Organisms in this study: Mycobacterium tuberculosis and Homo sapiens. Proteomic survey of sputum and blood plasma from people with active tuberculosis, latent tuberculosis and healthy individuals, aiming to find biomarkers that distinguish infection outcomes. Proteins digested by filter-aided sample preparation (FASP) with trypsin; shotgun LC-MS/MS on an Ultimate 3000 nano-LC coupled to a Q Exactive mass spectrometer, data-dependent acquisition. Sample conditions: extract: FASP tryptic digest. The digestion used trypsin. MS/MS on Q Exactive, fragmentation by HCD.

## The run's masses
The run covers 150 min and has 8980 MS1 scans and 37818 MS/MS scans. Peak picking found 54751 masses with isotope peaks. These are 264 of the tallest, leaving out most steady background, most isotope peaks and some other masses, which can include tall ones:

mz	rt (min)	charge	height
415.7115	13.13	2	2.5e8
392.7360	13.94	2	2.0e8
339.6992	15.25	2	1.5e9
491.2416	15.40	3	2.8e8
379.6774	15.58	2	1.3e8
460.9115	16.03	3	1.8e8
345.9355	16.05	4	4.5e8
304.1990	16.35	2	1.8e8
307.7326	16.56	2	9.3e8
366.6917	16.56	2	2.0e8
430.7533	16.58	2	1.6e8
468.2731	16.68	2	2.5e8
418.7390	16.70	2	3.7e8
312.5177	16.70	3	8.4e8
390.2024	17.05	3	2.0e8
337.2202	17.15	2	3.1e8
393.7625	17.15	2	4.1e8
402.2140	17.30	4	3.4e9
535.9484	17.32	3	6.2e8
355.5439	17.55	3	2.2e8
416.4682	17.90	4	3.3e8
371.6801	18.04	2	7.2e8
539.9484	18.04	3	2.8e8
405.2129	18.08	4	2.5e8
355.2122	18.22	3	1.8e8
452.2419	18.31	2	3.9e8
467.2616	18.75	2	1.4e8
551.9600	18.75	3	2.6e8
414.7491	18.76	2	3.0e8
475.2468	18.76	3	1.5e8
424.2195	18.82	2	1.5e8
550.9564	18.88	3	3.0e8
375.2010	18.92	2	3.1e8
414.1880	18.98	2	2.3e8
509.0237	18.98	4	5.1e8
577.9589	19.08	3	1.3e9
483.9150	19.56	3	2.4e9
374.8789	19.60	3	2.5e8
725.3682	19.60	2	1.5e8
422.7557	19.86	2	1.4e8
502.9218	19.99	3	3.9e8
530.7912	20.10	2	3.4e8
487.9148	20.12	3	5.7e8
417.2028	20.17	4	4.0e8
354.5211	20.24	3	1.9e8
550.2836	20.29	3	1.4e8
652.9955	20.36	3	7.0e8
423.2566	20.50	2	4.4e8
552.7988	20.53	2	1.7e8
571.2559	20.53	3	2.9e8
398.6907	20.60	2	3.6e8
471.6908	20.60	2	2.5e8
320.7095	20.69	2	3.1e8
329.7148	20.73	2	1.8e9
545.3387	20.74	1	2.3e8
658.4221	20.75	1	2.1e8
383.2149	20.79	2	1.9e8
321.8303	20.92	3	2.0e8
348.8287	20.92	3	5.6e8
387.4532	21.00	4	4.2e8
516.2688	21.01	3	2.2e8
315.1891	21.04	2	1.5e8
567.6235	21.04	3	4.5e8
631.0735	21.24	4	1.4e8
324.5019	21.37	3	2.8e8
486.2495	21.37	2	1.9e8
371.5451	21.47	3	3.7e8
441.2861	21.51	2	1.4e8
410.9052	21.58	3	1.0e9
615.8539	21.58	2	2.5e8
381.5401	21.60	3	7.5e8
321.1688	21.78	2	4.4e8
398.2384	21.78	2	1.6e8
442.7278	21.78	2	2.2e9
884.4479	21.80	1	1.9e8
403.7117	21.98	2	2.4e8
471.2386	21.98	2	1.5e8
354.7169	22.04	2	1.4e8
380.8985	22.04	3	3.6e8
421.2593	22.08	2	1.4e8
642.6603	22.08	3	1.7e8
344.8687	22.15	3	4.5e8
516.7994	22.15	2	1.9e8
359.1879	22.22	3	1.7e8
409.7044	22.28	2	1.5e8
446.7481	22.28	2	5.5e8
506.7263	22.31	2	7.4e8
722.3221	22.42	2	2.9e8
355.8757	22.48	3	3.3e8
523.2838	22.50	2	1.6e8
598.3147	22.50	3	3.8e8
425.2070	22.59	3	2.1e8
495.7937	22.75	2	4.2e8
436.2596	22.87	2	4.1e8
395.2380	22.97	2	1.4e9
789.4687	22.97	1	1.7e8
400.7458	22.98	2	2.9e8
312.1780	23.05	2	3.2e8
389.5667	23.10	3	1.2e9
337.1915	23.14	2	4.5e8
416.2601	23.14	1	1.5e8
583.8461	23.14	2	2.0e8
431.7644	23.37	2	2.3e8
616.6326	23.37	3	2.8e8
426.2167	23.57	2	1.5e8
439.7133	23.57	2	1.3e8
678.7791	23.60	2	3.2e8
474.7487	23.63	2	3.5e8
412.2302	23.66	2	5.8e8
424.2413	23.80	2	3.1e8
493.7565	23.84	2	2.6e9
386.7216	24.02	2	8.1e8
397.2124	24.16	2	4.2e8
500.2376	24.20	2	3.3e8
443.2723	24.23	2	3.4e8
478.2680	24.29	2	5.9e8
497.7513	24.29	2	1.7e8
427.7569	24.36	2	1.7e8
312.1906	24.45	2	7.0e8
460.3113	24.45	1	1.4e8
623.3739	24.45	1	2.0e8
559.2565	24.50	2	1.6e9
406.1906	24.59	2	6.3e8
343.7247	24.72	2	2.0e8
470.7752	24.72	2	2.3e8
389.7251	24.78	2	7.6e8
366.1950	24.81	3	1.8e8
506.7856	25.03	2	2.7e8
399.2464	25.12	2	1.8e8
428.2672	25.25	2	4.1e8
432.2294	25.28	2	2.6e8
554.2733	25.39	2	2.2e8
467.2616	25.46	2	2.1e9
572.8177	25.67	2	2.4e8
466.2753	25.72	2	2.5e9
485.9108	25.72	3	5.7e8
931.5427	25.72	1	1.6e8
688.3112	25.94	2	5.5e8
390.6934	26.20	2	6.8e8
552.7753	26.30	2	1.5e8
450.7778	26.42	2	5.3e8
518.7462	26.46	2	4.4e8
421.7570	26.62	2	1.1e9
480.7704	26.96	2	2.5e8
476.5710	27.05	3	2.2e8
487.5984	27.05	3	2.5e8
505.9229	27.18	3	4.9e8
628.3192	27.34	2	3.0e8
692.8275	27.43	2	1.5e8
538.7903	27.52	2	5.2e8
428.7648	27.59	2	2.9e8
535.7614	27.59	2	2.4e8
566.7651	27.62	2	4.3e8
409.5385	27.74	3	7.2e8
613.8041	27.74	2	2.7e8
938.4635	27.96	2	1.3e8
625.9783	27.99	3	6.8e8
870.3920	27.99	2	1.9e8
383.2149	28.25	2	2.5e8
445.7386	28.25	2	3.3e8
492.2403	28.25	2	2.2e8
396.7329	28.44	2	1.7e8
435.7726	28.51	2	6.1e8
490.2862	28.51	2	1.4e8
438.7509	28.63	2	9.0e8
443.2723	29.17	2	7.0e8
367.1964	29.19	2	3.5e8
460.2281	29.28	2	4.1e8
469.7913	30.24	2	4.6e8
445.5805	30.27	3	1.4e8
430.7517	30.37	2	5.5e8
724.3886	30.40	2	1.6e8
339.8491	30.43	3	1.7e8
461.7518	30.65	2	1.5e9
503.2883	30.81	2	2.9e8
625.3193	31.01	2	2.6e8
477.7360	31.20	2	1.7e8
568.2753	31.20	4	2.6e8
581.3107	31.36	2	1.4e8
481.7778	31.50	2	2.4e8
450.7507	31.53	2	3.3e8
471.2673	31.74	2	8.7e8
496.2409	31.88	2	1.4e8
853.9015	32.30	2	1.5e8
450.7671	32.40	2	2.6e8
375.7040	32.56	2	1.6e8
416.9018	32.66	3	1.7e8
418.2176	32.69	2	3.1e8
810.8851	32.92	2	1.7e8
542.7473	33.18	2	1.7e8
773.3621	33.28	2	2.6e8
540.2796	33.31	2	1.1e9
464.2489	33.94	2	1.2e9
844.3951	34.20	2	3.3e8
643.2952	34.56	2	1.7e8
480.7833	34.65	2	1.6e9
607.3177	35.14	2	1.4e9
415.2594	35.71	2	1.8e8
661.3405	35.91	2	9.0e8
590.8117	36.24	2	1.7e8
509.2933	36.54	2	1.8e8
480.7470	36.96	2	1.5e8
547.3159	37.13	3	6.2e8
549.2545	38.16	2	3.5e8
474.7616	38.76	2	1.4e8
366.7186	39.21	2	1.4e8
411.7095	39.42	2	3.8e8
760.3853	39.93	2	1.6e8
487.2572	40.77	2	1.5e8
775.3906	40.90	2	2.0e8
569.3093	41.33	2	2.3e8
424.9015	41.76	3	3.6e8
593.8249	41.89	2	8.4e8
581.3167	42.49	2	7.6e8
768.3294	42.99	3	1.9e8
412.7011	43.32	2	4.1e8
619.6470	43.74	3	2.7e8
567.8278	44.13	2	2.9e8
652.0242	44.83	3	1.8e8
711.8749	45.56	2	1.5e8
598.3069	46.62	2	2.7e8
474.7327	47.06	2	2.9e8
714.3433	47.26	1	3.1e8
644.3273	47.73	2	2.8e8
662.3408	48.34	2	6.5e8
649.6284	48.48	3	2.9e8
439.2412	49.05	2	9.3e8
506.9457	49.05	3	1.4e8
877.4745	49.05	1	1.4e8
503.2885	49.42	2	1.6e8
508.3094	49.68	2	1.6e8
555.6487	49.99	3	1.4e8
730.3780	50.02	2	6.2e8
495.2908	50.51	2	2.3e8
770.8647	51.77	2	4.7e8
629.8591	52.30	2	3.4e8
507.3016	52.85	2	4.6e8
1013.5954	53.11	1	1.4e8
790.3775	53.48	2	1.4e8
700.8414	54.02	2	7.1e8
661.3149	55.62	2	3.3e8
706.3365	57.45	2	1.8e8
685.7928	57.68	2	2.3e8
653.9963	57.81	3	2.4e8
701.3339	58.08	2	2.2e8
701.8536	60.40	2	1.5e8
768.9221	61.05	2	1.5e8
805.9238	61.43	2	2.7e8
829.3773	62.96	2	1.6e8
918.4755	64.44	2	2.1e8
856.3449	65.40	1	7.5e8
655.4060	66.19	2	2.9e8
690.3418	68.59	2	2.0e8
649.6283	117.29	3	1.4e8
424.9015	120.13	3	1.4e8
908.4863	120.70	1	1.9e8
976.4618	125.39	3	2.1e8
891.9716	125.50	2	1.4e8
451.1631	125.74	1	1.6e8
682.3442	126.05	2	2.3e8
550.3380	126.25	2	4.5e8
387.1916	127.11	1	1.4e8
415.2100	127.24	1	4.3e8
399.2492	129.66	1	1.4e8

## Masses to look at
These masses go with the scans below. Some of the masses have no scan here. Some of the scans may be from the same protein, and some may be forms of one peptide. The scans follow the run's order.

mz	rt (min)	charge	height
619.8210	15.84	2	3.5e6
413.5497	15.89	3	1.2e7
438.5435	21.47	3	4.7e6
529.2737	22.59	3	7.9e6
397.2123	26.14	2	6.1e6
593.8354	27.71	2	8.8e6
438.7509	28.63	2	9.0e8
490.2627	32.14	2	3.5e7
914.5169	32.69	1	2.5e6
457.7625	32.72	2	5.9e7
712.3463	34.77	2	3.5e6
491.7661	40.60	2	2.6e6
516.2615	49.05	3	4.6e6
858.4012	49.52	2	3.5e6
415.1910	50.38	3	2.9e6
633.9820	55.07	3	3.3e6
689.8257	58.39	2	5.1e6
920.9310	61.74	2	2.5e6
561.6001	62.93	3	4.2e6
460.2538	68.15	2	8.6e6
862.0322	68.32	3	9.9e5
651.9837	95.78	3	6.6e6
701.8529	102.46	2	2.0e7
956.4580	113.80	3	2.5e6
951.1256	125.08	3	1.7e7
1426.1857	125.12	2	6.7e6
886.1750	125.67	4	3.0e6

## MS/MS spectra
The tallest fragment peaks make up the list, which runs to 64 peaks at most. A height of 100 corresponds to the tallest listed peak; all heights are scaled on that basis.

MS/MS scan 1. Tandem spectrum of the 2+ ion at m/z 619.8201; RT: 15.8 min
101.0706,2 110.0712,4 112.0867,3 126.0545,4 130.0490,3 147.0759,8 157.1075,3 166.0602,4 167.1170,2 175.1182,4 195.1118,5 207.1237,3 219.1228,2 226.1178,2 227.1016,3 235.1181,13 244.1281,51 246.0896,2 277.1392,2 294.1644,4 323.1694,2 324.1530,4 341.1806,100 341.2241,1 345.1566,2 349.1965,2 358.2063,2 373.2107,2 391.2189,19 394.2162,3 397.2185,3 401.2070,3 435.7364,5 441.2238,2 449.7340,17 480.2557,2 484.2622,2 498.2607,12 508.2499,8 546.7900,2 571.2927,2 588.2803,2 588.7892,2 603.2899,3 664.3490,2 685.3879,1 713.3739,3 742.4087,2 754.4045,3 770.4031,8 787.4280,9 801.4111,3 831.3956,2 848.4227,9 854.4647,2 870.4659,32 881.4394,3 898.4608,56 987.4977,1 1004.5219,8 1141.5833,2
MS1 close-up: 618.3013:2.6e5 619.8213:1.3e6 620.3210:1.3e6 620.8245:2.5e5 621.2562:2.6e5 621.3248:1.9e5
Ion assignments:
101.0706,immonium Q
110.0712,immonium H
112.0867,immonium R-NH3
130.0490,y1-NH3
147.0759,y1
167.1170,internal PP-CO
195.1118,internal PP
207.1237,a2
226.1178,y2-H2O
227.1016,y2-NH3
235.1181,b2
244.1281,y2
294.1644,internal HR
323.1694,y3-H2O
324.1530,y3-NH3
341.1806,y3
373.2107,b3-H2O
391.2189,b3
441.2238,b8-NH3++
449.7340,b8++
498.2607,b9++
508.2499,internal PPQGQ
546.7900,b10++
571.2927,y10++
742.4087,a7
770.4031,b7
831.3956,y8-NH3
848.4227,y8
870.4659,a8
881.4394,b8-NH3
898.4608,b8
987.4977,y9-NH3
1004.5219,y9
1141.5833,y10
Proposed sequence: PHRPPQGQPPQ [highly likely]

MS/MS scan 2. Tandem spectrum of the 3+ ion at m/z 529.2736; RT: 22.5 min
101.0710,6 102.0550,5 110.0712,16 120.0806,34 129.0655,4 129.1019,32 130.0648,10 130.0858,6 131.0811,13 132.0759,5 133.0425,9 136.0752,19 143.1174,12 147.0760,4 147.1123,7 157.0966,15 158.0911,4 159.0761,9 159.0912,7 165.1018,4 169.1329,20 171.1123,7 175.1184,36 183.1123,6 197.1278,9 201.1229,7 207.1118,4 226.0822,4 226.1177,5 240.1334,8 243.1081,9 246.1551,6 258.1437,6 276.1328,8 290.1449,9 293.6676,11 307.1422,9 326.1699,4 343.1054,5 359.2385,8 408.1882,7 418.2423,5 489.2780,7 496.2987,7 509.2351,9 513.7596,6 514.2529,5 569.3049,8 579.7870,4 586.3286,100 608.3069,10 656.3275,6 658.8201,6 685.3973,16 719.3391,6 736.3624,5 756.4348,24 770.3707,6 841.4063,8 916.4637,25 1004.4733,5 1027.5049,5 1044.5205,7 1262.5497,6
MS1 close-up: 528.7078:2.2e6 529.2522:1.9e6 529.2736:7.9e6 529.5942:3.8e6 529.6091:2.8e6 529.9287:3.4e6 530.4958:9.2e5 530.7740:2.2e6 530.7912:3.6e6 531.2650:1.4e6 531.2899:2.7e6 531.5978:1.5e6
Ion assignments:
101.0710,immonium Q
129.1019,a2
131.0811,internal SA-CO
133.0425,immonium C(cam)
143.1174,internal GL-CO
157.0966,b2
158.0911,y1-NH3
159.0761,internal SA
169.1329,internal VP-CO
171.1123,internal GL
175.1184,y1
183.1123,internal LS-H2O
197.1278,internal VP
201.1229,internal LS
240.1334,internal GLS-H2O
243.1081,internal NQ
258.1437,internal GLS
290.1449,y2
293.6676,y5++
418.2423,y3
489.2780,y4
513.7596,y9-H2O++
514.2529,y9-NH3++
569.3049,y5-NH3
579.7870,y10++
586.3286,y5
658.8201,y12++
685.3973,y6
756.4348,y7
916.4637,y8
1027.5049,y9-NH3
1044.5205,y9
Proposed sequence: VGLSANQC[Carbamidomethyl]AVPAKDR [almost certain]
Source protein: Trefoil factor 3 (TFF3, Q07654)

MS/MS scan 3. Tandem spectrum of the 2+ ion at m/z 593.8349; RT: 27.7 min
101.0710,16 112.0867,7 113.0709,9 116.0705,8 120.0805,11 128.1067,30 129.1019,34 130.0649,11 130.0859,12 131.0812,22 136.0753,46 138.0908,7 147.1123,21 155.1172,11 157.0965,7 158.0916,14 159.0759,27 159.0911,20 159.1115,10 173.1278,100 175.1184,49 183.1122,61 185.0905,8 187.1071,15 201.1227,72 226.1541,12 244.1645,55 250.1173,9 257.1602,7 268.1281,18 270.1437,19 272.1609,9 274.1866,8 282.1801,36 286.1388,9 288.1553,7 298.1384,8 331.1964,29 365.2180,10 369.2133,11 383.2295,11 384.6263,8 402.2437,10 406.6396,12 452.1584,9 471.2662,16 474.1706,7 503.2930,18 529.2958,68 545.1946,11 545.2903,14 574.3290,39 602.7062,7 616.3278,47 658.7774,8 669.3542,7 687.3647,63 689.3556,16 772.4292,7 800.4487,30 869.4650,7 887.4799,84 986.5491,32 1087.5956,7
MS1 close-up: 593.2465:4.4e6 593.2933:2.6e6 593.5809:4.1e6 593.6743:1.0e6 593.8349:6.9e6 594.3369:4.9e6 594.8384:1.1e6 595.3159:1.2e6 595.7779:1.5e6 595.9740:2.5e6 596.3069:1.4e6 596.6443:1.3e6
Ion assignments:
101.0710,immonium Q
129.1019,y1-H2O
130.0859,y1-NH3
147.1123,y1
173.1278,a2
183.1122,b2-H2O
201.1227,b2
226.1541,y2-H2O
244.1645,y2
270.1437,internal SVT-H2O
282.1801,b3-H2O
288.1553,internal SVT
369.2133,b4-H2O
800.4487,y7
869.4650,y8-H2O
887.4799,y8
986.5491,y9
Proposed sequence: LSVSVTQLDPK [almost certain]
Source protein: Actin-binding protein WASF1 (WASF1, Q92558)

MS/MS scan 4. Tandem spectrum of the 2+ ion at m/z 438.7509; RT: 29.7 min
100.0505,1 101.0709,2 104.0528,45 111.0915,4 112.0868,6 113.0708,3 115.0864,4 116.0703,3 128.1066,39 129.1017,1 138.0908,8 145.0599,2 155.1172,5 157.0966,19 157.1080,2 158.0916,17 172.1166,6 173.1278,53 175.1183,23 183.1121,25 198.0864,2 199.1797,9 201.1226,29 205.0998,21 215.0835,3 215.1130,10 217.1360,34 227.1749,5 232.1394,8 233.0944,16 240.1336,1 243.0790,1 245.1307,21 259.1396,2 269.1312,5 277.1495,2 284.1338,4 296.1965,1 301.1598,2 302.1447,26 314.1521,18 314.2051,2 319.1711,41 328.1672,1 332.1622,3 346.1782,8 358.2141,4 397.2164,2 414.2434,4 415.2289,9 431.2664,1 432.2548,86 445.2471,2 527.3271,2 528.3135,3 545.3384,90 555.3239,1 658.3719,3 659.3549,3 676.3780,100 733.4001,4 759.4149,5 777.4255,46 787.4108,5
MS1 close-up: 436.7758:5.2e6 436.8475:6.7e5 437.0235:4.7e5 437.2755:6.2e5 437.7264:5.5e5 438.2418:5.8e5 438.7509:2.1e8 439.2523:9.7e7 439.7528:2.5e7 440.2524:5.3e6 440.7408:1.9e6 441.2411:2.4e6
Ion assignments:
104.0528,immonium M
112.0868,immonium R-NH3
145.0599,internal SG
157.1080,y1-H2O
158.0916,y1-NH3
173.1278,a2
175.1183,y1
183.1121,b2-H2O
199.1797,internal LI-CO
201.1226,b2
205.0998,internal TM-CO
215.0835,internal TM-H2O
215.1130,y2-NH3
217.1360,internal ML-CO
227.1749,internal LI
232.1394,y2
233.0944,internal TM
245.1307,internal ML
296.1965,internal LIS-H2O
301.1598,y3-H2O
302.1447,y3-NH3
314.1521,b3-H2O
314.2051,internal LIS
319.1711,y3
328.1672,internal TML-H2O
332.1622,b3
346.1782,internal TML
358.2141,internal MLI
414.2434,y4-H2O
415.2289,y4-NH3
432.2548,y4
445.2471,b4
527.3271,y5-H2O
528.3135,y5-NH3
545.3384,y5
658.3719,y6-H2O
659.3549,y6-NH3
676.3780,y6
759.4149,y7-H2O
777.4255,y7
Proposed sequence: VTMLISGR [almost certain]
Source protein: Lipocalin-1 (LCN1, P31025)

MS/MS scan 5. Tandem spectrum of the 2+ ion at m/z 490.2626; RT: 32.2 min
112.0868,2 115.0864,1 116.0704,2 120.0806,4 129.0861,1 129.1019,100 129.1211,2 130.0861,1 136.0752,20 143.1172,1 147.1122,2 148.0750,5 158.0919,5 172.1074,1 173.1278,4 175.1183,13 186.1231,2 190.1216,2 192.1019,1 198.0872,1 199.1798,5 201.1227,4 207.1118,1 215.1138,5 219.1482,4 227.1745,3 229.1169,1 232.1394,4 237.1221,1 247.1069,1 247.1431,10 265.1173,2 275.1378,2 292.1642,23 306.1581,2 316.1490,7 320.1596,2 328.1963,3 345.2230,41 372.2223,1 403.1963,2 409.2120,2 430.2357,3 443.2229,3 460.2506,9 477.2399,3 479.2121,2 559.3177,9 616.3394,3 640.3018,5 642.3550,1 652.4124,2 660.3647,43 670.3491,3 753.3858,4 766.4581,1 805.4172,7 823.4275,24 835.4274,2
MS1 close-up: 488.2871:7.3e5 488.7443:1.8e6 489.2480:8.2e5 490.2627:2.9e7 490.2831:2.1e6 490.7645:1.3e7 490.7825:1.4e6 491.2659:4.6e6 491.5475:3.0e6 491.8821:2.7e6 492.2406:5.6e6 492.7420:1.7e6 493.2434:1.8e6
Ion assignments:
112.0868,immonium R-NH3
129.1019,a1
136.0752,immonium Y
158.0919,y1-NH3
173.1278,internal TV-CO
175.1183,y1
201.1227,internal TV
215.1138,y2-NH3
229.1169,internal DL
232.1394,y2
237.1221,internal YT-CO
247.1069,internal YT-H2O
265.1173,internal YT
292.1642,a2
316.1490,internal TVD
320.1596,b2
328.1963,y3-NH3
345.2230,y3
403.1963,b3-H2O
443.2229,y4-NH3
460.2506,y4
479.2121,internal YTVD
559.3177,y5
642.3550,y6-H2O
660.3647,y6
823.4275,y7
Proposed sequence: [Carbamidomethyl]-VYTVDLGR [highly likely]
Source protein: Polymeric immunoglobulin receptor (PIGR, P01833)

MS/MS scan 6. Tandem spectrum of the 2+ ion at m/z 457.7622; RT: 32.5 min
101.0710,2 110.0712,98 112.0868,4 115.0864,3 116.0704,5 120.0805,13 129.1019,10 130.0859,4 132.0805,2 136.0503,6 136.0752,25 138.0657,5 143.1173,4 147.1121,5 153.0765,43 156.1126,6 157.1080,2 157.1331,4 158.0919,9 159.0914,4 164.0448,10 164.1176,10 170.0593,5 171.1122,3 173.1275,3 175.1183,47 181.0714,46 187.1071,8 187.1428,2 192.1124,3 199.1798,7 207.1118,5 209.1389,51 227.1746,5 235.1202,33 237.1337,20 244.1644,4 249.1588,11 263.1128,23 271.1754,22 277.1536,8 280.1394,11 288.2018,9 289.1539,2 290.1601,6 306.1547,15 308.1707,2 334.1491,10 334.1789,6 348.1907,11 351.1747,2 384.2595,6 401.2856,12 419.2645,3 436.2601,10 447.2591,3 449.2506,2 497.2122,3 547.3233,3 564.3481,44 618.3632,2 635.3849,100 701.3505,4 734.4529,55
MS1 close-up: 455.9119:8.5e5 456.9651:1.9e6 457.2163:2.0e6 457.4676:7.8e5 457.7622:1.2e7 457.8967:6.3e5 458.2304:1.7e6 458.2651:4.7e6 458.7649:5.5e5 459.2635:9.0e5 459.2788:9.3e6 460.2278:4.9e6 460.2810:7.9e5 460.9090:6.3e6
Ion assignments:
110.0712,immonium H
112.0868,immonium R-NH3
136.0752,immonium Y
143.1173,internal VA-CO
153.0765,a1
157.1080,y1-H2O
158.0919,y1-NH3
171.1122,internal VA
175.1183,y1
181.0714,b1
199.1798,internal II-CO
227.1746,internal II
249.1588,internal YI-CO
271.1754,y2-NH3
277.1536,internal YI
280.1394,b2
288.2018,y2
348.1907,internal AYI
351.1747,b3
384.2595,y3-NH3
401.2856,y3
447.2591,internal VAYI
449.2506,parent-NH3++
547.3233,y4-NH3
564.3481,y4
618.3632,y5-NH3
635.3849,y5
734.4529,y6
Proposed sequence: [Carbamyl]-HVAYIIR [highly likely]
Source protein: Lipocalin-1 (LCN1, P31025) (or a close relative)

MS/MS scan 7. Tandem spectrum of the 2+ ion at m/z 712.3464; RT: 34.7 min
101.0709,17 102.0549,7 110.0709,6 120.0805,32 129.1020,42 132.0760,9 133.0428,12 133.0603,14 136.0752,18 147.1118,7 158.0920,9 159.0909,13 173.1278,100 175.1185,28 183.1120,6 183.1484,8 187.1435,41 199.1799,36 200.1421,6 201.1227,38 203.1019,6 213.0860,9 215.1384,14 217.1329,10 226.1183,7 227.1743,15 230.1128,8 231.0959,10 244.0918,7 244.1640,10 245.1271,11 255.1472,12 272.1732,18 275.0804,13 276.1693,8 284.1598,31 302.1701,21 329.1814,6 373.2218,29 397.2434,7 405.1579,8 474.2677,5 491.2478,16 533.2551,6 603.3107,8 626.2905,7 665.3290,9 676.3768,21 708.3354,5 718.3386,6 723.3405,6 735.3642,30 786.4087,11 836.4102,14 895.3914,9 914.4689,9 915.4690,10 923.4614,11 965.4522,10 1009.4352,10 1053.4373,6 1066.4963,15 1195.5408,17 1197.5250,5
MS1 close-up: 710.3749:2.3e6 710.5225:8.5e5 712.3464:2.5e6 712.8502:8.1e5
Ion assignments:
102.0549,immonium E
120.0805,immonium F
133.0428,immonium C(cam)
133.0603,y1
173.1278,a2
183.1120,b2-H2O
201.1227,b2
244.0918,y2-H2O
284.1598,b3-H2O
302.1701,b3
329.1814,internal TIN
373.2218,internal PFK
397.2434,b4-H2O
405.1579,internal C[Carbamidomethyl]PF
474.2677,internal PFKT
491.2478,y4
533.2551,internal C[Carbamidomethyl]PFK
603.3107,internal PFKTE
718.3386,y6-NH3
735.3642,y6
895.3914,y7
1009.4352,y8
Proposed sequence: TVTINC[Carbamidomethyl]PFKTEN [almost certain]
Source protein: Polymeric immunoglobulin receptor (PIGR, P01833)

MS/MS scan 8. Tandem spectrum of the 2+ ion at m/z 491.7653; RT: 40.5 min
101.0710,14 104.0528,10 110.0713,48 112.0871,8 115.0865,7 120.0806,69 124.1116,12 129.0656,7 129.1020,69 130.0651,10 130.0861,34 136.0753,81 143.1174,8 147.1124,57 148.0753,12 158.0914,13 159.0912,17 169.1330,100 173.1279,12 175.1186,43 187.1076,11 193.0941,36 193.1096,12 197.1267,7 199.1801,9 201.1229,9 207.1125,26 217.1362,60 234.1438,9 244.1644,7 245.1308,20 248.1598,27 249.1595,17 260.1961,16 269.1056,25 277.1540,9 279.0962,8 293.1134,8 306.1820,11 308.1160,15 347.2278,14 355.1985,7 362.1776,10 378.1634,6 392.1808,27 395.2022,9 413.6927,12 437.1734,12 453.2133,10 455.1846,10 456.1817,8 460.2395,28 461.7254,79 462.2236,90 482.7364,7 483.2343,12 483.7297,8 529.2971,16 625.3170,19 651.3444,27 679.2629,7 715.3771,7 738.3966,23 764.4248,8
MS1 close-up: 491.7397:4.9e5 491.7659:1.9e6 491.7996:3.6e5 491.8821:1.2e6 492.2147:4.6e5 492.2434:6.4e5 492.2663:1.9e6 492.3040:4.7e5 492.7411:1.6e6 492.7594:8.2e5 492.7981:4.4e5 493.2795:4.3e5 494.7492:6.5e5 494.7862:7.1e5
Ion assignments:
104.0528,immonium M
129.1020,y1-H2O
130.0861,y1-NH3
136.0753,immonium Y
147.1124,y1
217.1362,a2
245.1308,b2
260.1961,y2
392.1808,internal YDL
625.3170,y5
738.3966,y6
Proposed sequence: LMLSYDLK [highly likely]; else LMIYEVSK [less likely]
Source protein: Nuclear pore membrane glycoprotein 210-like (NUP210L, Q5VU65)

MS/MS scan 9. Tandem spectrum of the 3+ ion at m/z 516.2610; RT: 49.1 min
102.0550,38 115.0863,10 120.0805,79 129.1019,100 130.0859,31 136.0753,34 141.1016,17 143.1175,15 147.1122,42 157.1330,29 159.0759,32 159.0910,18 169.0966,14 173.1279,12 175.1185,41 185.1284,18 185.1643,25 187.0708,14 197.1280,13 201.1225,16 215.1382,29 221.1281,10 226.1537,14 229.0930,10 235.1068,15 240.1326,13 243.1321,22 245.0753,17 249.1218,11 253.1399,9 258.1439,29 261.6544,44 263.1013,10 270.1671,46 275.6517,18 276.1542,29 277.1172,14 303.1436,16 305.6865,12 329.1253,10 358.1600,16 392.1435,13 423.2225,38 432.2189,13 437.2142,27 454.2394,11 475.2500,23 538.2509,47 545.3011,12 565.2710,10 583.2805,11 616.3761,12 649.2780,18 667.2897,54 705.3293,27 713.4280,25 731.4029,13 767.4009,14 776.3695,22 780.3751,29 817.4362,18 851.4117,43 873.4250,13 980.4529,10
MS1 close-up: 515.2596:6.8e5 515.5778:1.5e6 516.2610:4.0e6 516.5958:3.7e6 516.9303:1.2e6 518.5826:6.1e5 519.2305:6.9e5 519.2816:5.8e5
Ion assignments:
102.0550,immonium E
120.0805,immonium F
129.1019,y1-H2O
130.0859,y1-NH3
147.1122,y1
226.1537,b2
258.1439,y2-H2O
275.6517,b5-NH3++
276.1542,y2
358.1600,internal LED
392.1435,internal EDF
423.2225,y3
437.2142,b4-NH3
454.2394,b4
538.2509,y4
649.2780,y5-H2O
667.2897,y5
767.4009,b7
780.3751,y6
851.4117,y7
980.4529,y8
Proposed sequence: PKNNLEALEDFEK [almost certain]
Source protein: Lipocalin-1 (LCN1, P31025)

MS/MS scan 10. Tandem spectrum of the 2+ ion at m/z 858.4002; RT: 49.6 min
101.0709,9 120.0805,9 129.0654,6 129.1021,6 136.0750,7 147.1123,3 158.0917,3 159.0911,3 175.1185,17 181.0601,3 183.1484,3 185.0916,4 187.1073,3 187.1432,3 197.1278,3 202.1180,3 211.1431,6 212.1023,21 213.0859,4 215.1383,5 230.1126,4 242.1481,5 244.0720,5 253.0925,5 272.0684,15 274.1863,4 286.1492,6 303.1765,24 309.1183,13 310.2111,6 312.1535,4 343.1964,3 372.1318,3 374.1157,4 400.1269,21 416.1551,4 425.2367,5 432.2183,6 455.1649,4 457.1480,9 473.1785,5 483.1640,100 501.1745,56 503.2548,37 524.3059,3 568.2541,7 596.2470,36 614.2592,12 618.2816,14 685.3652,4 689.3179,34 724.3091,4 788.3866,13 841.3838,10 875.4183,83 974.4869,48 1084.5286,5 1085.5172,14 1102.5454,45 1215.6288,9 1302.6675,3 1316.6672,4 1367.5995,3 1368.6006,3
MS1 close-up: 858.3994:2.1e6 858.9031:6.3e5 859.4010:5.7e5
Ion assignments:
101.0709,immonium Q
158.0917,y1-NH3
175.1185,y1
187.1073,internal VS
187.1432,internal TL-CO
197.1278,internal TL-H2O
202.1180,internal QT-CO
212.1023,internal QT-H2O
215.1383,internal TL
230.1126,internal QT
242.1481,internal LQ
244.0720,a2
272.0684,b2
286.1492,y2-NH3
303.1765,y2
343.1964,internal QTL
372.1318,a3
400.1269,b3
432.2183,y3
473.1785,a4
483.1640,b4-H2O
501.1745,b4
503.2548,y4
596.2470,b5-H2O
614.2592,b5
618.2816,y5
689.3179,y6
724.3091,b6-H2O
788.3866,y7
841.3838,b7
875.4183,y8
974.4869,y9
1084.5286,y10-H2O
1085.5172,y10-NH3
1102.5454,y10
1215.6288,y11
1316.6672,y12
Proposed sequence: [Gln->pyro-Glu]-QC[Carbamidomethyl]QTLQVSVADAEQR [almost certain]
Source protein: Keratin, type II cytoskeletal 4 (KRT4, P19013) (or a close relative), a common contaminant

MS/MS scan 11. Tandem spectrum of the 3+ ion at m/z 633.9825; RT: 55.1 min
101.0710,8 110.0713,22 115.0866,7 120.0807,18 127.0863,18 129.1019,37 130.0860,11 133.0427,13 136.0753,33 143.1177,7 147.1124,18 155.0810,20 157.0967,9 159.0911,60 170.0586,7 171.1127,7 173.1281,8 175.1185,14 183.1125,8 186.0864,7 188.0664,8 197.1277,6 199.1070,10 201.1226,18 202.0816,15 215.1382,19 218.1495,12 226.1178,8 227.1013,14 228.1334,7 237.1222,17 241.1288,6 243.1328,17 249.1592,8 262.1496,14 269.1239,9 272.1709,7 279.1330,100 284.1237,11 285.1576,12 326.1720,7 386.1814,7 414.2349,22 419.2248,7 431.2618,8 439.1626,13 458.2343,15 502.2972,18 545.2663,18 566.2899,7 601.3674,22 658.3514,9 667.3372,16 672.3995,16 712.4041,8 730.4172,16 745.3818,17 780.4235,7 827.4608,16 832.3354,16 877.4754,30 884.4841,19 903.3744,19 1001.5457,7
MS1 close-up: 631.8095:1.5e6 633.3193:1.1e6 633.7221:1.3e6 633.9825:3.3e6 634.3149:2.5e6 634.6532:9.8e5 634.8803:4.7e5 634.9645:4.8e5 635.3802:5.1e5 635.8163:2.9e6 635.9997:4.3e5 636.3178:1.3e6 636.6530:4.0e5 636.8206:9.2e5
Ion assignments:
110.0713,immonium H
120.0807,immonium F
129.1019,y1-H2O
130.0860,y1-NH3
133.0427,immonium C(cam)
147.1124,y1
170.0586,b2-H2O
188.0664,b2
201.1226,y2-NH3
218.1495,y2
269.1239,b3-H2O
284.1237,internal GPE
285.1576,internal VAN
326.1720,internal PEV
386.1814,internal TFH
414.2349,y8++
431.2618,y4
502.2972,y5
601.3674,y6
712.4041,y7-H2O
730.4172,y7
827.4608,y8
832.3354,b7
884.4841,y9
903.3744,b8
Proposed sequence: [Carbamyl]-GSVTFHC[Carbamidomethyl]ALGPEVANVAK [highly likely]
Source protein: Polymeric immunoglobulin receptor (PIGR, P01833)

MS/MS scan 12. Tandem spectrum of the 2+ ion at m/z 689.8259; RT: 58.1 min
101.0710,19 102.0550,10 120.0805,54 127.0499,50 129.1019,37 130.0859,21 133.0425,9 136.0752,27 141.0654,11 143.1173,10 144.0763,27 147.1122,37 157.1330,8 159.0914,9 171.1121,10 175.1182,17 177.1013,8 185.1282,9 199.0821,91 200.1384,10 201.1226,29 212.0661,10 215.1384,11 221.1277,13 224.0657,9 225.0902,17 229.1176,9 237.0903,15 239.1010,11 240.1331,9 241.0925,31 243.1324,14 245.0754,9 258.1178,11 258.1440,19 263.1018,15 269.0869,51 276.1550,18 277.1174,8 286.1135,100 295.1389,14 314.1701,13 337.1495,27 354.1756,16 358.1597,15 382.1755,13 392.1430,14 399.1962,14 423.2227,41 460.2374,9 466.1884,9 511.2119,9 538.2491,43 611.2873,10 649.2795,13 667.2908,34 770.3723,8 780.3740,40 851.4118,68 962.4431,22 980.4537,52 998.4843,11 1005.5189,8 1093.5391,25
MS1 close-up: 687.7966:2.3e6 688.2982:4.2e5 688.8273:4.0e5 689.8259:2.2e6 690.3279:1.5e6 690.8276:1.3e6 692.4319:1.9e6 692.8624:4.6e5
Relative to scan 9, the neutral mass is about 168.12 Da lighter. The peaks in common include that scan's y1, y2, y3, y4, y5, y6, y7 and y8. Shifted by that mass: that scan's b4 to 286.1135 (b2 here).
Ion assignments:
102.0550,immonium E
120.0805,immonium F
129.1019,y1-H2O
130.0859,y1-NH3
144.0763,a1
147.1122,y1
157.1330,internal AL-CO
185.1282,internal AL
215.1384,internal LE-CO
243.1324,internal LE
245.0754,internal ED
258.1178,a2
258.1440,y2-H2O
263.1018,internal DF
269.0869,b2-NH3
276.1550,y2
277.1174,internal FE
286.1135,b2
314.1701,internal LEA
358.1597,internal LED
392.1430,internal EDF
399.1962,b3
423.2227,y3
511.2119,b4-NH3
538.2491,y4
649.2795,y5-H2O
667.2908,y5
780.3740,y6
851.4118,y7
962.4431,y8-H2O
980.4537,y8
1093.5391,y9
Proposed sequence: [Carbamidomethyl]-NNLEALEDFEK [about even]
Source protein: Lipocalin-1 (LCN1, P31025) (or a close relative), if the peptide is right

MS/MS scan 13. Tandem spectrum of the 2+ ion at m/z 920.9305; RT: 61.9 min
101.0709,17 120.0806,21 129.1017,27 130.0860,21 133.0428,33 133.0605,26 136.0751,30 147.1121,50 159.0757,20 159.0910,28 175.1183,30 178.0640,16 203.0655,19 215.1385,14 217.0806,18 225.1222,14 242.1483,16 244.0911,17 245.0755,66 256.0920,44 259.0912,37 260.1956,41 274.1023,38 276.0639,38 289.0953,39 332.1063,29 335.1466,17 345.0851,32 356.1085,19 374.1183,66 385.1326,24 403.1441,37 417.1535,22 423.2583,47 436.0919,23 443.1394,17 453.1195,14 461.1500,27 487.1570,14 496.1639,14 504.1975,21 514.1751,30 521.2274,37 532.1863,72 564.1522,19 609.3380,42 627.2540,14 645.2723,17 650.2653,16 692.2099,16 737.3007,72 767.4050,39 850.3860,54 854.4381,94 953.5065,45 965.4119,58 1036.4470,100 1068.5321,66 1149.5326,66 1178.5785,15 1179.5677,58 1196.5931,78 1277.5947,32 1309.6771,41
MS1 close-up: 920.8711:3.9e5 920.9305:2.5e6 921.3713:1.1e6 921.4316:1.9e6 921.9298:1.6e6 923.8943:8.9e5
Ion assignments:
101.0709,immonium Q
129.1017,y1-H2O
130.0860,y1-NH3
136.0751,immonium Y
147.1121,y1
159.0757,b2
159.0910,immonium W
203.0655,internal SD
217.0806,internal DE-CO
242.1483,internal IQ
244.0911,internal QD
245.0755,internal DE
256.0920,b3-H2O
259.0912,internal EE
260.1956,y2
274.1023,b3
332.1063,internal SDE
356.1085,internal DEE-H2O
374.1183,internal DEE
385.1326,b4-H2O
403.1441,b4
423.2583,y3
461.1500,internal SDEE
514.1751,b5-H2O
532.1863,b5
609.3380,y4
627.2540,b6-H2O
645.2723,b6
767.4050,y6
854.4381,y7
953.5065,y8
1068.5321,y9
1178.5785,y10-H2O
1179.5677,y10-NH3
1196.5931,y10
1309.6771,y11
Proposed sequence: ASDEEIQDVSGTWYLK [almost certain]
Source protein: Lipocalin-1 (LCN1, P31025) (or a close relative)

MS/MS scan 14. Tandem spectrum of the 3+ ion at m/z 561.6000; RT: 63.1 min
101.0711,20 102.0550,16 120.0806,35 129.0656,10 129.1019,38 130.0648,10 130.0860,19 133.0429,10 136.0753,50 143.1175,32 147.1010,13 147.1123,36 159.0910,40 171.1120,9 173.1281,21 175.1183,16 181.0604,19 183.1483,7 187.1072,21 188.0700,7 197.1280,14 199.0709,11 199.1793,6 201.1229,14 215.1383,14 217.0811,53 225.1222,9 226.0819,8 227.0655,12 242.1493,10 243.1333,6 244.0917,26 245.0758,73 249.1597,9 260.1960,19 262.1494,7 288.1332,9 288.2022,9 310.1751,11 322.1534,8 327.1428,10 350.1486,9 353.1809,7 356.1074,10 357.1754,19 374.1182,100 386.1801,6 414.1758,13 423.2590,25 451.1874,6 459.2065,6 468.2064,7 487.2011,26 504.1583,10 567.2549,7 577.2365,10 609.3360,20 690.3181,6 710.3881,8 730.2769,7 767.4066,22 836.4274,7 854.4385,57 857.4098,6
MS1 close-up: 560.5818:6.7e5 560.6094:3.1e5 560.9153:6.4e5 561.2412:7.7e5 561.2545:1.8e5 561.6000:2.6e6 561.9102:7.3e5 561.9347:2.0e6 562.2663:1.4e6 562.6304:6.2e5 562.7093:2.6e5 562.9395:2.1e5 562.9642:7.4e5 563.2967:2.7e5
Relative to scan 13, this peptide measures about 158.07 Da lighter. Shared peaks include that scan's y1, y2, y3, y4, y6 and y7. Shifted by that mass: that scan's b4 to 245.0758 (b2 here), b5 to 374.1182 (b3 here), b6 to 487.2011 (b4 here).
Ion assignments:
101.0711,immonium Q
102.0550,immonium E
129.1019,y1-H2O
130.0860,y1-NH3
136.0753,immonium Y
147.1123,y1
159.0910,immonium W
187.1072,internal VS
215.1383,internal EI-CO
217.0811,a2
225.1222,internal EI-H2O
227.0655,b2-H2O
242.1493,internal IQ
243.1333,internal EI
244.0917,internal QD
245.0758,b2
260.1960,y2
288.1332,internal TW
322.1534,internal WY-CO
350.1486,internal WY
356.1074,b3-H2O
357.1754,internal IQD
374.1182,b3
423.2590,y3
459.2065,a4
487.2011,b4
609.3360,y4
710.3881,y5
767.4066,y6
836.4274,y7-H2O
854.4385,y7
Proposed sequence: DEEIQDVSGTWYLK [almost certain]
Source protein: Lipocalin-1 (LCN1, P31025) (or a close relative)

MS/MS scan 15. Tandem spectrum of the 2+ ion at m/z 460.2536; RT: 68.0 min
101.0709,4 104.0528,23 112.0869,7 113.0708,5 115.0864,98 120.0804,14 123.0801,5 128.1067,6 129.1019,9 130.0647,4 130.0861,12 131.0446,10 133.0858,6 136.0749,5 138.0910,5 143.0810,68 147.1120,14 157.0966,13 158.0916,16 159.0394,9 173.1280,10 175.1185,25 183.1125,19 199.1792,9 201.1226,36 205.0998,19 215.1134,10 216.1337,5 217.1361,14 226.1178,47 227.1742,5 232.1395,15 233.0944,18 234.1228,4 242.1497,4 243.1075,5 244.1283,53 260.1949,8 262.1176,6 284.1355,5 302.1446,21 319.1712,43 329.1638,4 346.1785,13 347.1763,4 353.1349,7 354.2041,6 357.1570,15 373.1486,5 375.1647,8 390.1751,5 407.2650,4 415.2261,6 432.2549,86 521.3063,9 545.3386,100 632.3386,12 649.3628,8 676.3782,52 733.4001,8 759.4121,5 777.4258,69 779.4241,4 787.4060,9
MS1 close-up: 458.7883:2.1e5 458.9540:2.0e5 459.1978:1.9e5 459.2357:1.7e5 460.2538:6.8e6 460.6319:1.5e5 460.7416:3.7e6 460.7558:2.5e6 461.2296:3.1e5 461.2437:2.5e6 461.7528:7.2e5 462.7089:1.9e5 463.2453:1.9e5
Compared with scan 4, the neutral mass is about 43.01 Da heavier. Recurring here: scan 4's y1, y2, y3, y4, y5, y6 and y7. Moved by the same mass: scan 4's b2 to 244.1283, b3 to 375.1647.
Ion assignments:
104.0528,immonium M
112.0869,immonium R-NH3
115.0864,a1
143.0810,b1
158.0916,y1-NH3
173.1280,internal IS-CO
175.1185,y1
183.1125,internal IS-H2O
199.1792,internal LI-CO
201.1226,internal IS
205.0998,internal TM-CO
215.1134,y2-NH3
216.1337,a2
226.1178,b2-H2O
227.1742,internal LI
232.1395,y2
233.0944,internal TM
244.1283,b2
302.1446,y3-NH3
319.1712,y3
346.1785,internal TML
347.1763,a3
357.1570,b3-H2O
375.1647,b3
415.2261,y4-NH3
432.2549,y4
545.3386,y5
676.3782,y6
759.4121,y7-H2O
777.4258,y7
Proposed sequence: [Carbamyl]-VTMLISGR [highly likely]
Source protein: Lipocalin-1 (LCN1, P31025)

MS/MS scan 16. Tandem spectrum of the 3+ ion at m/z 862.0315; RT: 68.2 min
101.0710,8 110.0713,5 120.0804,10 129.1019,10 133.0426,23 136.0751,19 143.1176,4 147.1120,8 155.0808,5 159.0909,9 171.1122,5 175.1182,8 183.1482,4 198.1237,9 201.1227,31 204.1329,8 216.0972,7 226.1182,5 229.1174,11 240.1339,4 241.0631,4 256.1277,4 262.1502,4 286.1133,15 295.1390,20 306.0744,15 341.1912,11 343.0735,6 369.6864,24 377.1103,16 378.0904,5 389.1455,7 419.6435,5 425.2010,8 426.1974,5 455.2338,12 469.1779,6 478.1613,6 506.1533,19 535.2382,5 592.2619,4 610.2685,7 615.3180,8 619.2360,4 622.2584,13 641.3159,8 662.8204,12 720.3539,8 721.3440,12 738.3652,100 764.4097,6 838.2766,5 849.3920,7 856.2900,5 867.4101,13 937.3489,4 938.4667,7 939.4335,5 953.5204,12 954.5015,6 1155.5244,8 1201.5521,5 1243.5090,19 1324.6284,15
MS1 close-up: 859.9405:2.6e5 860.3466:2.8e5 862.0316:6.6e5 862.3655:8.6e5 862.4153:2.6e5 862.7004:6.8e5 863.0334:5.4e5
Ion assignments:
110.0713,immonium H
129.1019,y1-H2O
133.0426,immonium C(cam)
136.0751,immonium Y
147.1120,y1
155.0808,internal PG
159.0909,immonium W
201.1227,a2
204.1329,y2
229.1174,b2
306.0744,internal PGC[Trioxidation]
341.1912,y3
369.6864,y6++
377.1103,internal PGC[Trioxidation]A
378.0904,internal C[Carbamidomethyl]GC[Carbamidomethyl]
389.1455,b3
425.2010,y7-H2O++
455.2338,y4
506.1533,internal PGC[Trioxidation]AE
535.2382,internal PWNH
592.2619,internal PWNHG
622.2584,y11++
641.3159,y5
721.3440,y6-NH3
738.3652,y6
838.2766,b7-H2O
849.3920,y7-H2O
856.2900,b7
867.4101,y7
937.3489,b8-H2O
1243.5090,y11
Proposed sequence: DLC[Carbamidomethyl]GC[Carbamidomethyl]YSVSSVLPGC[Trioxidation]AEPWNHGK [highly likely]
Source protein: Immunoglobulin heavy constant alpha 1 (IGHA1, P01876)

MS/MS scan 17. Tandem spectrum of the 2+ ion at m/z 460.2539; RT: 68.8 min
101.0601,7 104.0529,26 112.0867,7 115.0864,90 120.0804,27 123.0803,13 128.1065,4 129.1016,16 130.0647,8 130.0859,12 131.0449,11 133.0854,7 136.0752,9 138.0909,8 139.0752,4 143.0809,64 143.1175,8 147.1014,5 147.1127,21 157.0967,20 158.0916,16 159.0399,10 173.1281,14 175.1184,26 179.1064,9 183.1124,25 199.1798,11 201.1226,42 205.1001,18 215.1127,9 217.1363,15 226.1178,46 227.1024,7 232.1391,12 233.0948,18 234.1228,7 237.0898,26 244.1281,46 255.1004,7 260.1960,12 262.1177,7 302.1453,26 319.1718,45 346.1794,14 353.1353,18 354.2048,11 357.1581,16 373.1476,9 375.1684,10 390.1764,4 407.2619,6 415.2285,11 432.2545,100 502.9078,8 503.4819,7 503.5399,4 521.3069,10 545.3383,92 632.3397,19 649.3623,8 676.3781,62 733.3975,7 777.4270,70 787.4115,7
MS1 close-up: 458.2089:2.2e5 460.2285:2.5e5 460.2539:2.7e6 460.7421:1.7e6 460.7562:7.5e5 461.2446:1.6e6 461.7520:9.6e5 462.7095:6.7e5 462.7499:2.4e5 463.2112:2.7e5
The same precursor as scan 15. Shared peaks include scan 15's b3, y1, y2, y3, y4, y5, y6 and y7.
Ion assignments:
104.0529,immonium M
112.0867,immonium R-NH3
115.0864,a1
143.0809,b1
158.0916,y1-NH3
173.1281,internal IS-CO
175.1184,y1
183.1124,internal IS-H2O
201.1226,internal IS
205.1001,internal TM-CO
215.1127,y2-NH3
226.1178,b2-H2O
232.1391,y2
233.0948,internal TM
244.1281,b2
302.1453,y3-NH3
319.1718,y3
346.1794,internal TML
357.1581,b3-H2O
375.1684,b3
415.2285,y4-NH3
432.2545,y4
545.3383,y5
676.3781,y6
777.4270,y7
Proposed sequence: [Carbamyl]-VTMLISGR [highly likely]
Source protein: Lipocalin-1 (LCN1, P31025)

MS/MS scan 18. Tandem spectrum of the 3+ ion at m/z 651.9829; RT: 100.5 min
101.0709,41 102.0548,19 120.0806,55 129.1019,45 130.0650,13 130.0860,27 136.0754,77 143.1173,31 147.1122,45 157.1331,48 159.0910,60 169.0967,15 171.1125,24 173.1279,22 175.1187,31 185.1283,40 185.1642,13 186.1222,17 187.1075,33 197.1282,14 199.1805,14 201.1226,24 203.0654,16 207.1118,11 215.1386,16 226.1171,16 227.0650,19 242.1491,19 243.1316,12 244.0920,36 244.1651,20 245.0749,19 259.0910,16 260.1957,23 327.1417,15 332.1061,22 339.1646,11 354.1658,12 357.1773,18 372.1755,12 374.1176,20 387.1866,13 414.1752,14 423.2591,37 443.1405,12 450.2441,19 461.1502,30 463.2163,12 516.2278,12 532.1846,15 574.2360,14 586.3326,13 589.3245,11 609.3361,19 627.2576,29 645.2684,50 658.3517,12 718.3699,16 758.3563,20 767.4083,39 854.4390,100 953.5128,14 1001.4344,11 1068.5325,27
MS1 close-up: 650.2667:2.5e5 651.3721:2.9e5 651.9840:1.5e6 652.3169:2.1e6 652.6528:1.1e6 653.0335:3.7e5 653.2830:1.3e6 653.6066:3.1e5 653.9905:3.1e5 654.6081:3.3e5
Compared with scan 13, this peptide measures about 113.08 Da heavier. The peaks in common include that scan's y1, y2, y3, y4, y6, y7, y8 and y9. Moved by the same mass: that scan's b3 to 387.1866 (b4 here), b4 to 516.2278 (b5 here), b5 to 645.2684 (b6 here), b6 to 758.3563 (b7 here).
Ion assignments:
101.0709,immonium Q
102.0548,immonium E
129.1019,y1-H2O
130.0860,y1-NH3
136.0754,immonium Y
147.1122,y1
157.1331,a2
159.0910,immonium W
169.0967,internal VS-H2O
185.1283,b2
187.1075,internal VS
203.0654,internal SD
215.1386,internal EI-CO
227.0650,internal DE-H2O
242.1491,internal IQ
243.1316,internal EI
244.0920,internal QD
244.1651,a3
245.0749,internal DE
259.0910,internal EE
260.1957,y2
332.1061,internal SDE
354.1658,internal EEI-H2O
357.1773,internal IQD
372.1755,internal EEI
374.1176,internal DEE
387.1866,b4
423.2591,y3
461.1502,internal SDEE
516.2278,b5
609.3361,y4
627.2576,b6-H2O
645.2684,b6
758.3563,b7
767.4083,y6
854.4390,y7
953.5128,y8
1001.4344,b9
1068.5325,y9
Proposed sequence: LASDEEIQDVSGTWYLK [almost certain]
Source protein: Lipocalin-1 (LCN1, P31025) (or a close relative)

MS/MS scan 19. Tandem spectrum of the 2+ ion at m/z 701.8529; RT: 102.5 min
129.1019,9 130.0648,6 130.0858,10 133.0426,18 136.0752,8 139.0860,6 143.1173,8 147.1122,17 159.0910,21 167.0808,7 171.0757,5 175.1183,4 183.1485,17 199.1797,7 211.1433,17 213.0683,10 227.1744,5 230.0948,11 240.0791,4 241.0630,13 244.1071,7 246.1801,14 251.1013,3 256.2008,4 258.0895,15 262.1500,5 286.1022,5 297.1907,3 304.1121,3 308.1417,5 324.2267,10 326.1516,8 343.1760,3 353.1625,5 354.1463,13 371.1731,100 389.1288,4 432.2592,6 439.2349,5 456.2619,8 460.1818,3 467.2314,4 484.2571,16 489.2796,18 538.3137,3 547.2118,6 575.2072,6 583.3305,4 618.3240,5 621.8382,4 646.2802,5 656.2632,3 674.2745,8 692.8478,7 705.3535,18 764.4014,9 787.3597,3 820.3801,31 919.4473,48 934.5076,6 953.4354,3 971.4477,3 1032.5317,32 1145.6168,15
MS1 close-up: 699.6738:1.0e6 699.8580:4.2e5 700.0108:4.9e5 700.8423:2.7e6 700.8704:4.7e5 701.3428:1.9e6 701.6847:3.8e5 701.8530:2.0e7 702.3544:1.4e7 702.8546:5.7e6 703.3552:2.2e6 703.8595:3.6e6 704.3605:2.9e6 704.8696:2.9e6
Ion assignments:
129.1019,y1-H2O
130.0858,y1-NH3
133.0426,a1
147.1122,y1
159.0910,immonium W
183.1485,internal PL-CO
199.1797,internal LL-CO
211.1433,internal PL
227.1744,internal LL
230.0948,a2
240.0791,b2-H2O
244.1071,internal GW
246.1801,y2
258.0895,b2
324.2267,internal PLL
343.1760,a3
353.1625,b3-H2O
371.1731,b3
389.1288,internal DSEG
432.2592,y3
456.2619,a4
460.1818,internal SEGW
484.2571,b4
489.2796,y4
583.3305,b5
618.3240,y5
621.8382,y11++
692.8478,parent-H2O++
705.3535,y6
820.3801,y7
919.4473,y8
953.4354,b9-H2O
971.4477,b9
1032.5317,y9
1145.6168,y10
Proposed sequence: C[Carbamidomethyl]PLLVDSEGWVK [almost certain]
Source protein: Polymeric immunoglobulin receptor (PIGR, P01833)

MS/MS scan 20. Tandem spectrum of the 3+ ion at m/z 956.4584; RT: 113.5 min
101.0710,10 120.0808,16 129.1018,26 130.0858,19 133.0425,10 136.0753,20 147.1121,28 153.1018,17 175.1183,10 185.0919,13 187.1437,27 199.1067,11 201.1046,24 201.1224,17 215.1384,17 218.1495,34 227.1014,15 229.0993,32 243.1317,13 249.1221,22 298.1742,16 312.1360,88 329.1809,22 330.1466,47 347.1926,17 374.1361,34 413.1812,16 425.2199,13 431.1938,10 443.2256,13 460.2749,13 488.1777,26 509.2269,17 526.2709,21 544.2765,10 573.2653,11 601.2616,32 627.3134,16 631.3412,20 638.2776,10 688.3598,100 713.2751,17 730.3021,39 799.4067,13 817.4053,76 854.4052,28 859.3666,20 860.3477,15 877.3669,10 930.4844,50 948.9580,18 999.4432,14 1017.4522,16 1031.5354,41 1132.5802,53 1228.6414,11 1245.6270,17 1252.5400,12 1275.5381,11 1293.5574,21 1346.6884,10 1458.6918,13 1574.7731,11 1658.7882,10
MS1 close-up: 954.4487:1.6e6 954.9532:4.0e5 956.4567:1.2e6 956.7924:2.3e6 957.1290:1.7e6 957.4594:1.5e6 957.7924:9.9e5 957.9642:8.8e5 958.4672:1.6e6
Ion assignments:
120.0808,immonium F
129.1018,y1-H2O
130.0858,y1-NH3
147.1121,y1
187.1437,internal TL-CO
199.1067,internal TP
201.1046,internal PM-CO
201.1224,y2-NH3
215.1384,internal TL
218.1495,y2
227.1014,internal PE
229.0993,internal PM
243.1317,internal LE
249.1221,a2
298.1742,internal VTP
312.1360,internal TPM-H2O
329.1809,y3-H2O
330.1466,internal TPM
347.1926,y3
374.1361,internal PEM[Oxidation]
431.1938,internal TPMT
460.2749,y4
488.1777,internal PEM[Oxidation]N
544.2765,internal PMTLT
601.2616,internal PEM[Oxidation]NL
631.3412,y6
688.3598,y7
730.3021,internal PEM[Oxidation]NLE
817.4053,y8
859.3666,b7-H2O
860.3477,b7-NH3
877.3669,b7
930.4844,y9
1031.5354,y10
1132.5802,y11
1228.6414,y12-NH3
1275.5381,b11-H2O
1293.5574,b11
Proposed sequence: EFPEM[Oxidation]NLESVTPMTLTTLEGGNLEAK [highly likely]
Source protein: Lipocalin-1 (LCN1, P31025)

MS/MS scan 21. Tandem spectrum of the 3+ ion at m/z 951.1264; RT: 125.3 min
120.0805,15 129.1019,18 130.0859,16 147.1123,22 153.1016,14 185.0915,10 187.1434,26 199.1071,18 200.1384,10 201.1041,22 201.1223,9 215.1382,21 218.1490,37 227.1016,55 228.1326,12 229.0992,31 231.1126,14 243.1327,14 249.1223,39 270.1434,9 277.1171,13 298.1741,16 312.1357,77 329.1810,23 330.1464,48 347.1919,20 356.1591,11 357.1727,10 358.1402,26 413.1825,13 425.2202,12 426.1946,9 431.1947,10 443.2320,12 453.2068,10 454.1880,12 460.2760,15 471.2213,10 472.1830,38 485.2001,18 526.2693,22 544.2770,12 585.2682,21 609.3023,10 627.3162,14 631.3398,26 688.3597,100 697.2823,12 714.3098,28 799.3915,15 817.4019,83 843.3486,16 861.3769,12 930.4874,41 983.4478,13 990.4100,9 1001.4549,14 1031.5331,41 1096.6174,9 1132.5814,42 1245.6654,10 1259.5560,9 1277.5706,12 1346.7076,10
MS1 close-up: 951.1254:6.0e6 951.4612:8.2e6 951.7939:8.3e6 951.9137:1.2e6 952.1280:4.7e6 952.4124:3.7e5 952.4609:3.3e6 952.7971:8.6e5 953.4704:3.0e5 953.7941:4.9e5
Relative to scan 20, this peptide measures about 16.00 Da lighter. The peaks in common include scan 20's y3, y4, y6, y7, y8, y9, y10 and y11. Shifted by that mass: that scan's b7 to 861.3769, b11 to 1277.5706.
Ion assignments:
120.0805,immonium F
129.1019,y1-H2O
130.0859,y1-NH3
147.1123,y1
187.1434,internal TL-CO
199.1071,internal TP
200.1384,y2-H2O
201.1041,internal PM-CO
201.1223,y2-NH3
215.1382,internal TL
218.1490,y2
227.1016,internal PE
228.1326,internal NL
229.0992,internal PM
243.1327,internal LE
249.1223,a2
277.1171,b2
298.1741,internal VTP
312.1357,internal TPM-H2O
329.1810,y3-H2O
330.1464,internal TPM
347.1919,y3
356.1591,b3-H2O
357.1727,internal NLE
358.1402,internal PEM
431.1947,internal TPMT
443.2320,internal PMTL
460.2760,y4
472.1830,internal PEMN
485.2001,b4-H2O
544.2770,internal PMTLT
585.2682,internal PEMNL
631.3398,y6
688.3597,y7
714.3098,internal PEMNLE
799.3915,y8-H2O
817.4019,y8
861.3769,b7
930.4874,y9
1031.5331,y10
1132.5814,y11
1245.6654,y12
1259.5560,b11-H2O
1277.5706,b11
1346.7076,y13
Proposed sequence: EFPEMNLESVTPMTLTTLEGGNLEAK [almost certain]
Source protein: Lipocalin-1 (LCN1, P31025)

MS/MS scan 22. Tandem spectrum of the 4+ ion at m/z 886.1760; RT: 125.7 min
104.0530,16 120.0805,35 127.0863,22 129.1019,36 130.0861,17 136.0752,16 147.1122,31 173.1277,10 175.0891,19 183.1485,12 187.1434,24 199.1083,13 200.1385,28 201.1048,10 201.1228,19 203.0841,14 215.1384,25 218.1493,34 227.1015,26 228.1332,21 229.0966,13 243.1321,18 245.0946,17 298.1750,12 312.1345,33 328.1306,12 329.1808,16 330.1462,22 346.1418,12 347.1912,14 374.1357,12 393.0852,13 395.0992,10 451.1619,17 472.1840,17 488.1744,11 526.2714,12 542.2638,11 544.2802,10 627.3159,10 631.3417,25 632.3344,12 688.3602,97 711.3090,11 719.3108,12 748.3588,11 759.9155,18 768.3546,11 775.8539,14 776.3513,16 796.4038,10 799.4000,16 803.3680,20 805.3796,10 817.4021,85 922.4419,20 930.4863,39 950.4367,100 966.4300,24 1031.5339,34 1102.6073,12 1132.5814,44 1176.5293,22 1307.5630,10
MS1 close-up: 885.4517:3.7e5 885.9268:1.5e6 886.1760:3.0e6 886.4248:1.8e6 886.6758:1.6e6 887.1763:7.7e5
Ion assignments:
104.0530,immonium M
120.0805,immonium F
129.1019,y1-H2O
130.0861,y1-NH3
147.1122,y1
175.0891,a2
187.1434,internal TL-CO
199.1083,internal TP
200.1385,y2-H2O
201.1228,y2-NH3
203.0841,b2
215.1384,internal TL
218.1493,y2
227.1015,internal PE
228.1332,internal NL
243.1321,internal LE
245.0946,internal PM[Oxidation]
298.1750,internal VTP
328.1306,internal TPM[Oxidation]-H2O
329.1808,y3-H2O
346.1418,internal TPM[Oxidation]
347.1912,y3
472.1840,internal PEMN
631.3417,y6
688.3602,y7
711.3090,b12++
803.3680,b7
817.4021,y8
922.4419,a8
930.4863,y9
950.4367,b8
1031.5339,y10
1132.5814,y11
1176.5293,b10
1307.5630,b11
Proposed sequence: AMTVDREFPEMNLESVTPM[Oxidation]TLTTLEGGNLEAK selected as M+1 [more likely than not]; else AMTVDREFPEM[Oxidation]NLESVTPMTLTTLEGGNLEAK selected as M+1 [less likely]
Source protein: Lipocalin-1 (LCN1, P31025)

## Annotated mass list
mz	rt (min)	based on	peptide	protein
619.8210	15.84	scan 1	PHRPPQGQPPQ	-
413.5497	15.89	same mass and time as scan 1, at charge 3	PHRPPQGQPPQ	-
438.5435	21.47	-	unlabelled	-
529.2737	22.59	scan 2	VGLSANQC[Carbamidomethyl]AVPAKDR	TFF3
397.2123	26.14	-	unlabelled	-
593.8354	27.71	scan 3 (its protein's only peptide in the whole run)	LSVSVTQLDPK	WASF1 (rests on one peptide)
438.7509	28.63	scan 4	VTMLISGR	LCN1
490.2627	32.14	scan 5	[Carbamidomethyl]-VYTVDLGR	PIGR
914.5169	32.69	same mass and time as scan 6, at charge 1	[Carbamyl]-HVAYIIR	LCN1 (or a close relative)
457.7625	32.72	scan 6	[Carbamyl]-HVAYIIR	LCN1 (or a close relative)
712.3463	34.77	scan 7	TVTINC[Carbamidomethyl]PFKTEN	PIGR
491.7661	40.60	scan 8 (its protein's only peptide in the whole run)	LMLSYDLK	NUP210L (rests on one peptide)
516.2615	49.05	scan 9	PKNNLEALEDFEK	LCN1
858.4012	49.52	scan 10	[Gln->pyro-Glu]-QC[Carbamidomethyl]QTLQVSVADAEQR	KRT4 (or a close relative), a contaminant
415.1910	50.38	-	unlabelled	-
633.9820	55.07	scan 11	[Carbamyl]-GSVTFHC[Carbamidomethyl]ALGPEVANVAK	PIGR
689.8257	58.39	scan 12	[Carbamidomethyl]-NNLEALEDFEK (uncertain)	LCN1 (or a close relative), if the peptide is right
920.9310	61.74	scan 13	ASDEEIQDVSGTWYLK	LCN1 (or a close relative)
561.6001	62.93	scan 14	DEEIQDVSGTWYLK	LCN1 (or a close relative)
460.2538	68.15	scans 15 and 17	[Carbamyl]-VTMLISGR	LCN1
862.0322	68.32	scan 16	DLC[Carbamidomethyl]GC[Carbamidomethyl]YSVSSVLPGC[Trioxidation]AEPWNHGK	IGHA1
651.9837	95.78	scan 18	LASDEEIQDVSGTWYLK	LCN1 (or a close relative)
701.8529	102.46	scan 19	C[Carbamidomethyl]PLLVDSEGWVK	PIGR
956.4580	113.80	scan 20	EFPEM[Oxidation]NLESVTPMTLTTLEGGNLEAK	LCN1
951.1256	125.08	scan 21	EFPEMNLESVTPMTLTTLEGGNLEAK	LCN1
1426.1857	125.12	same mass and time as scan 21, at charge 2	EFPEMNLESVTPMTLTTLEGGNLEAK	LCN1
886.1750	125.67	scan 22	AMTVDREFPEMNLESVTPM[Oxidation]TLTTLEGGNLEAK selected as M+1 (site uncertain)	LCN1

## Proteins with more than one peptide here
- Scans 4, 6, 9, 13, 14, 15, 17, 18, 20, 21 and 22: 8 peptides of Lipocalin-1 (LCN1, P31025). These scans cover residues 22-78, 102-108 and 138-150 of its 176 residues. 4 of the peptides could also come from a close relative. Scan 12 may belong here too.
- Scans 5, 7, 11 and 19: 4 peptides of Polymeric immunoglobulin receptor (PIGR, P01833). These scans cover residues 139-158, 251-268 and 395-406 of its 764 residues.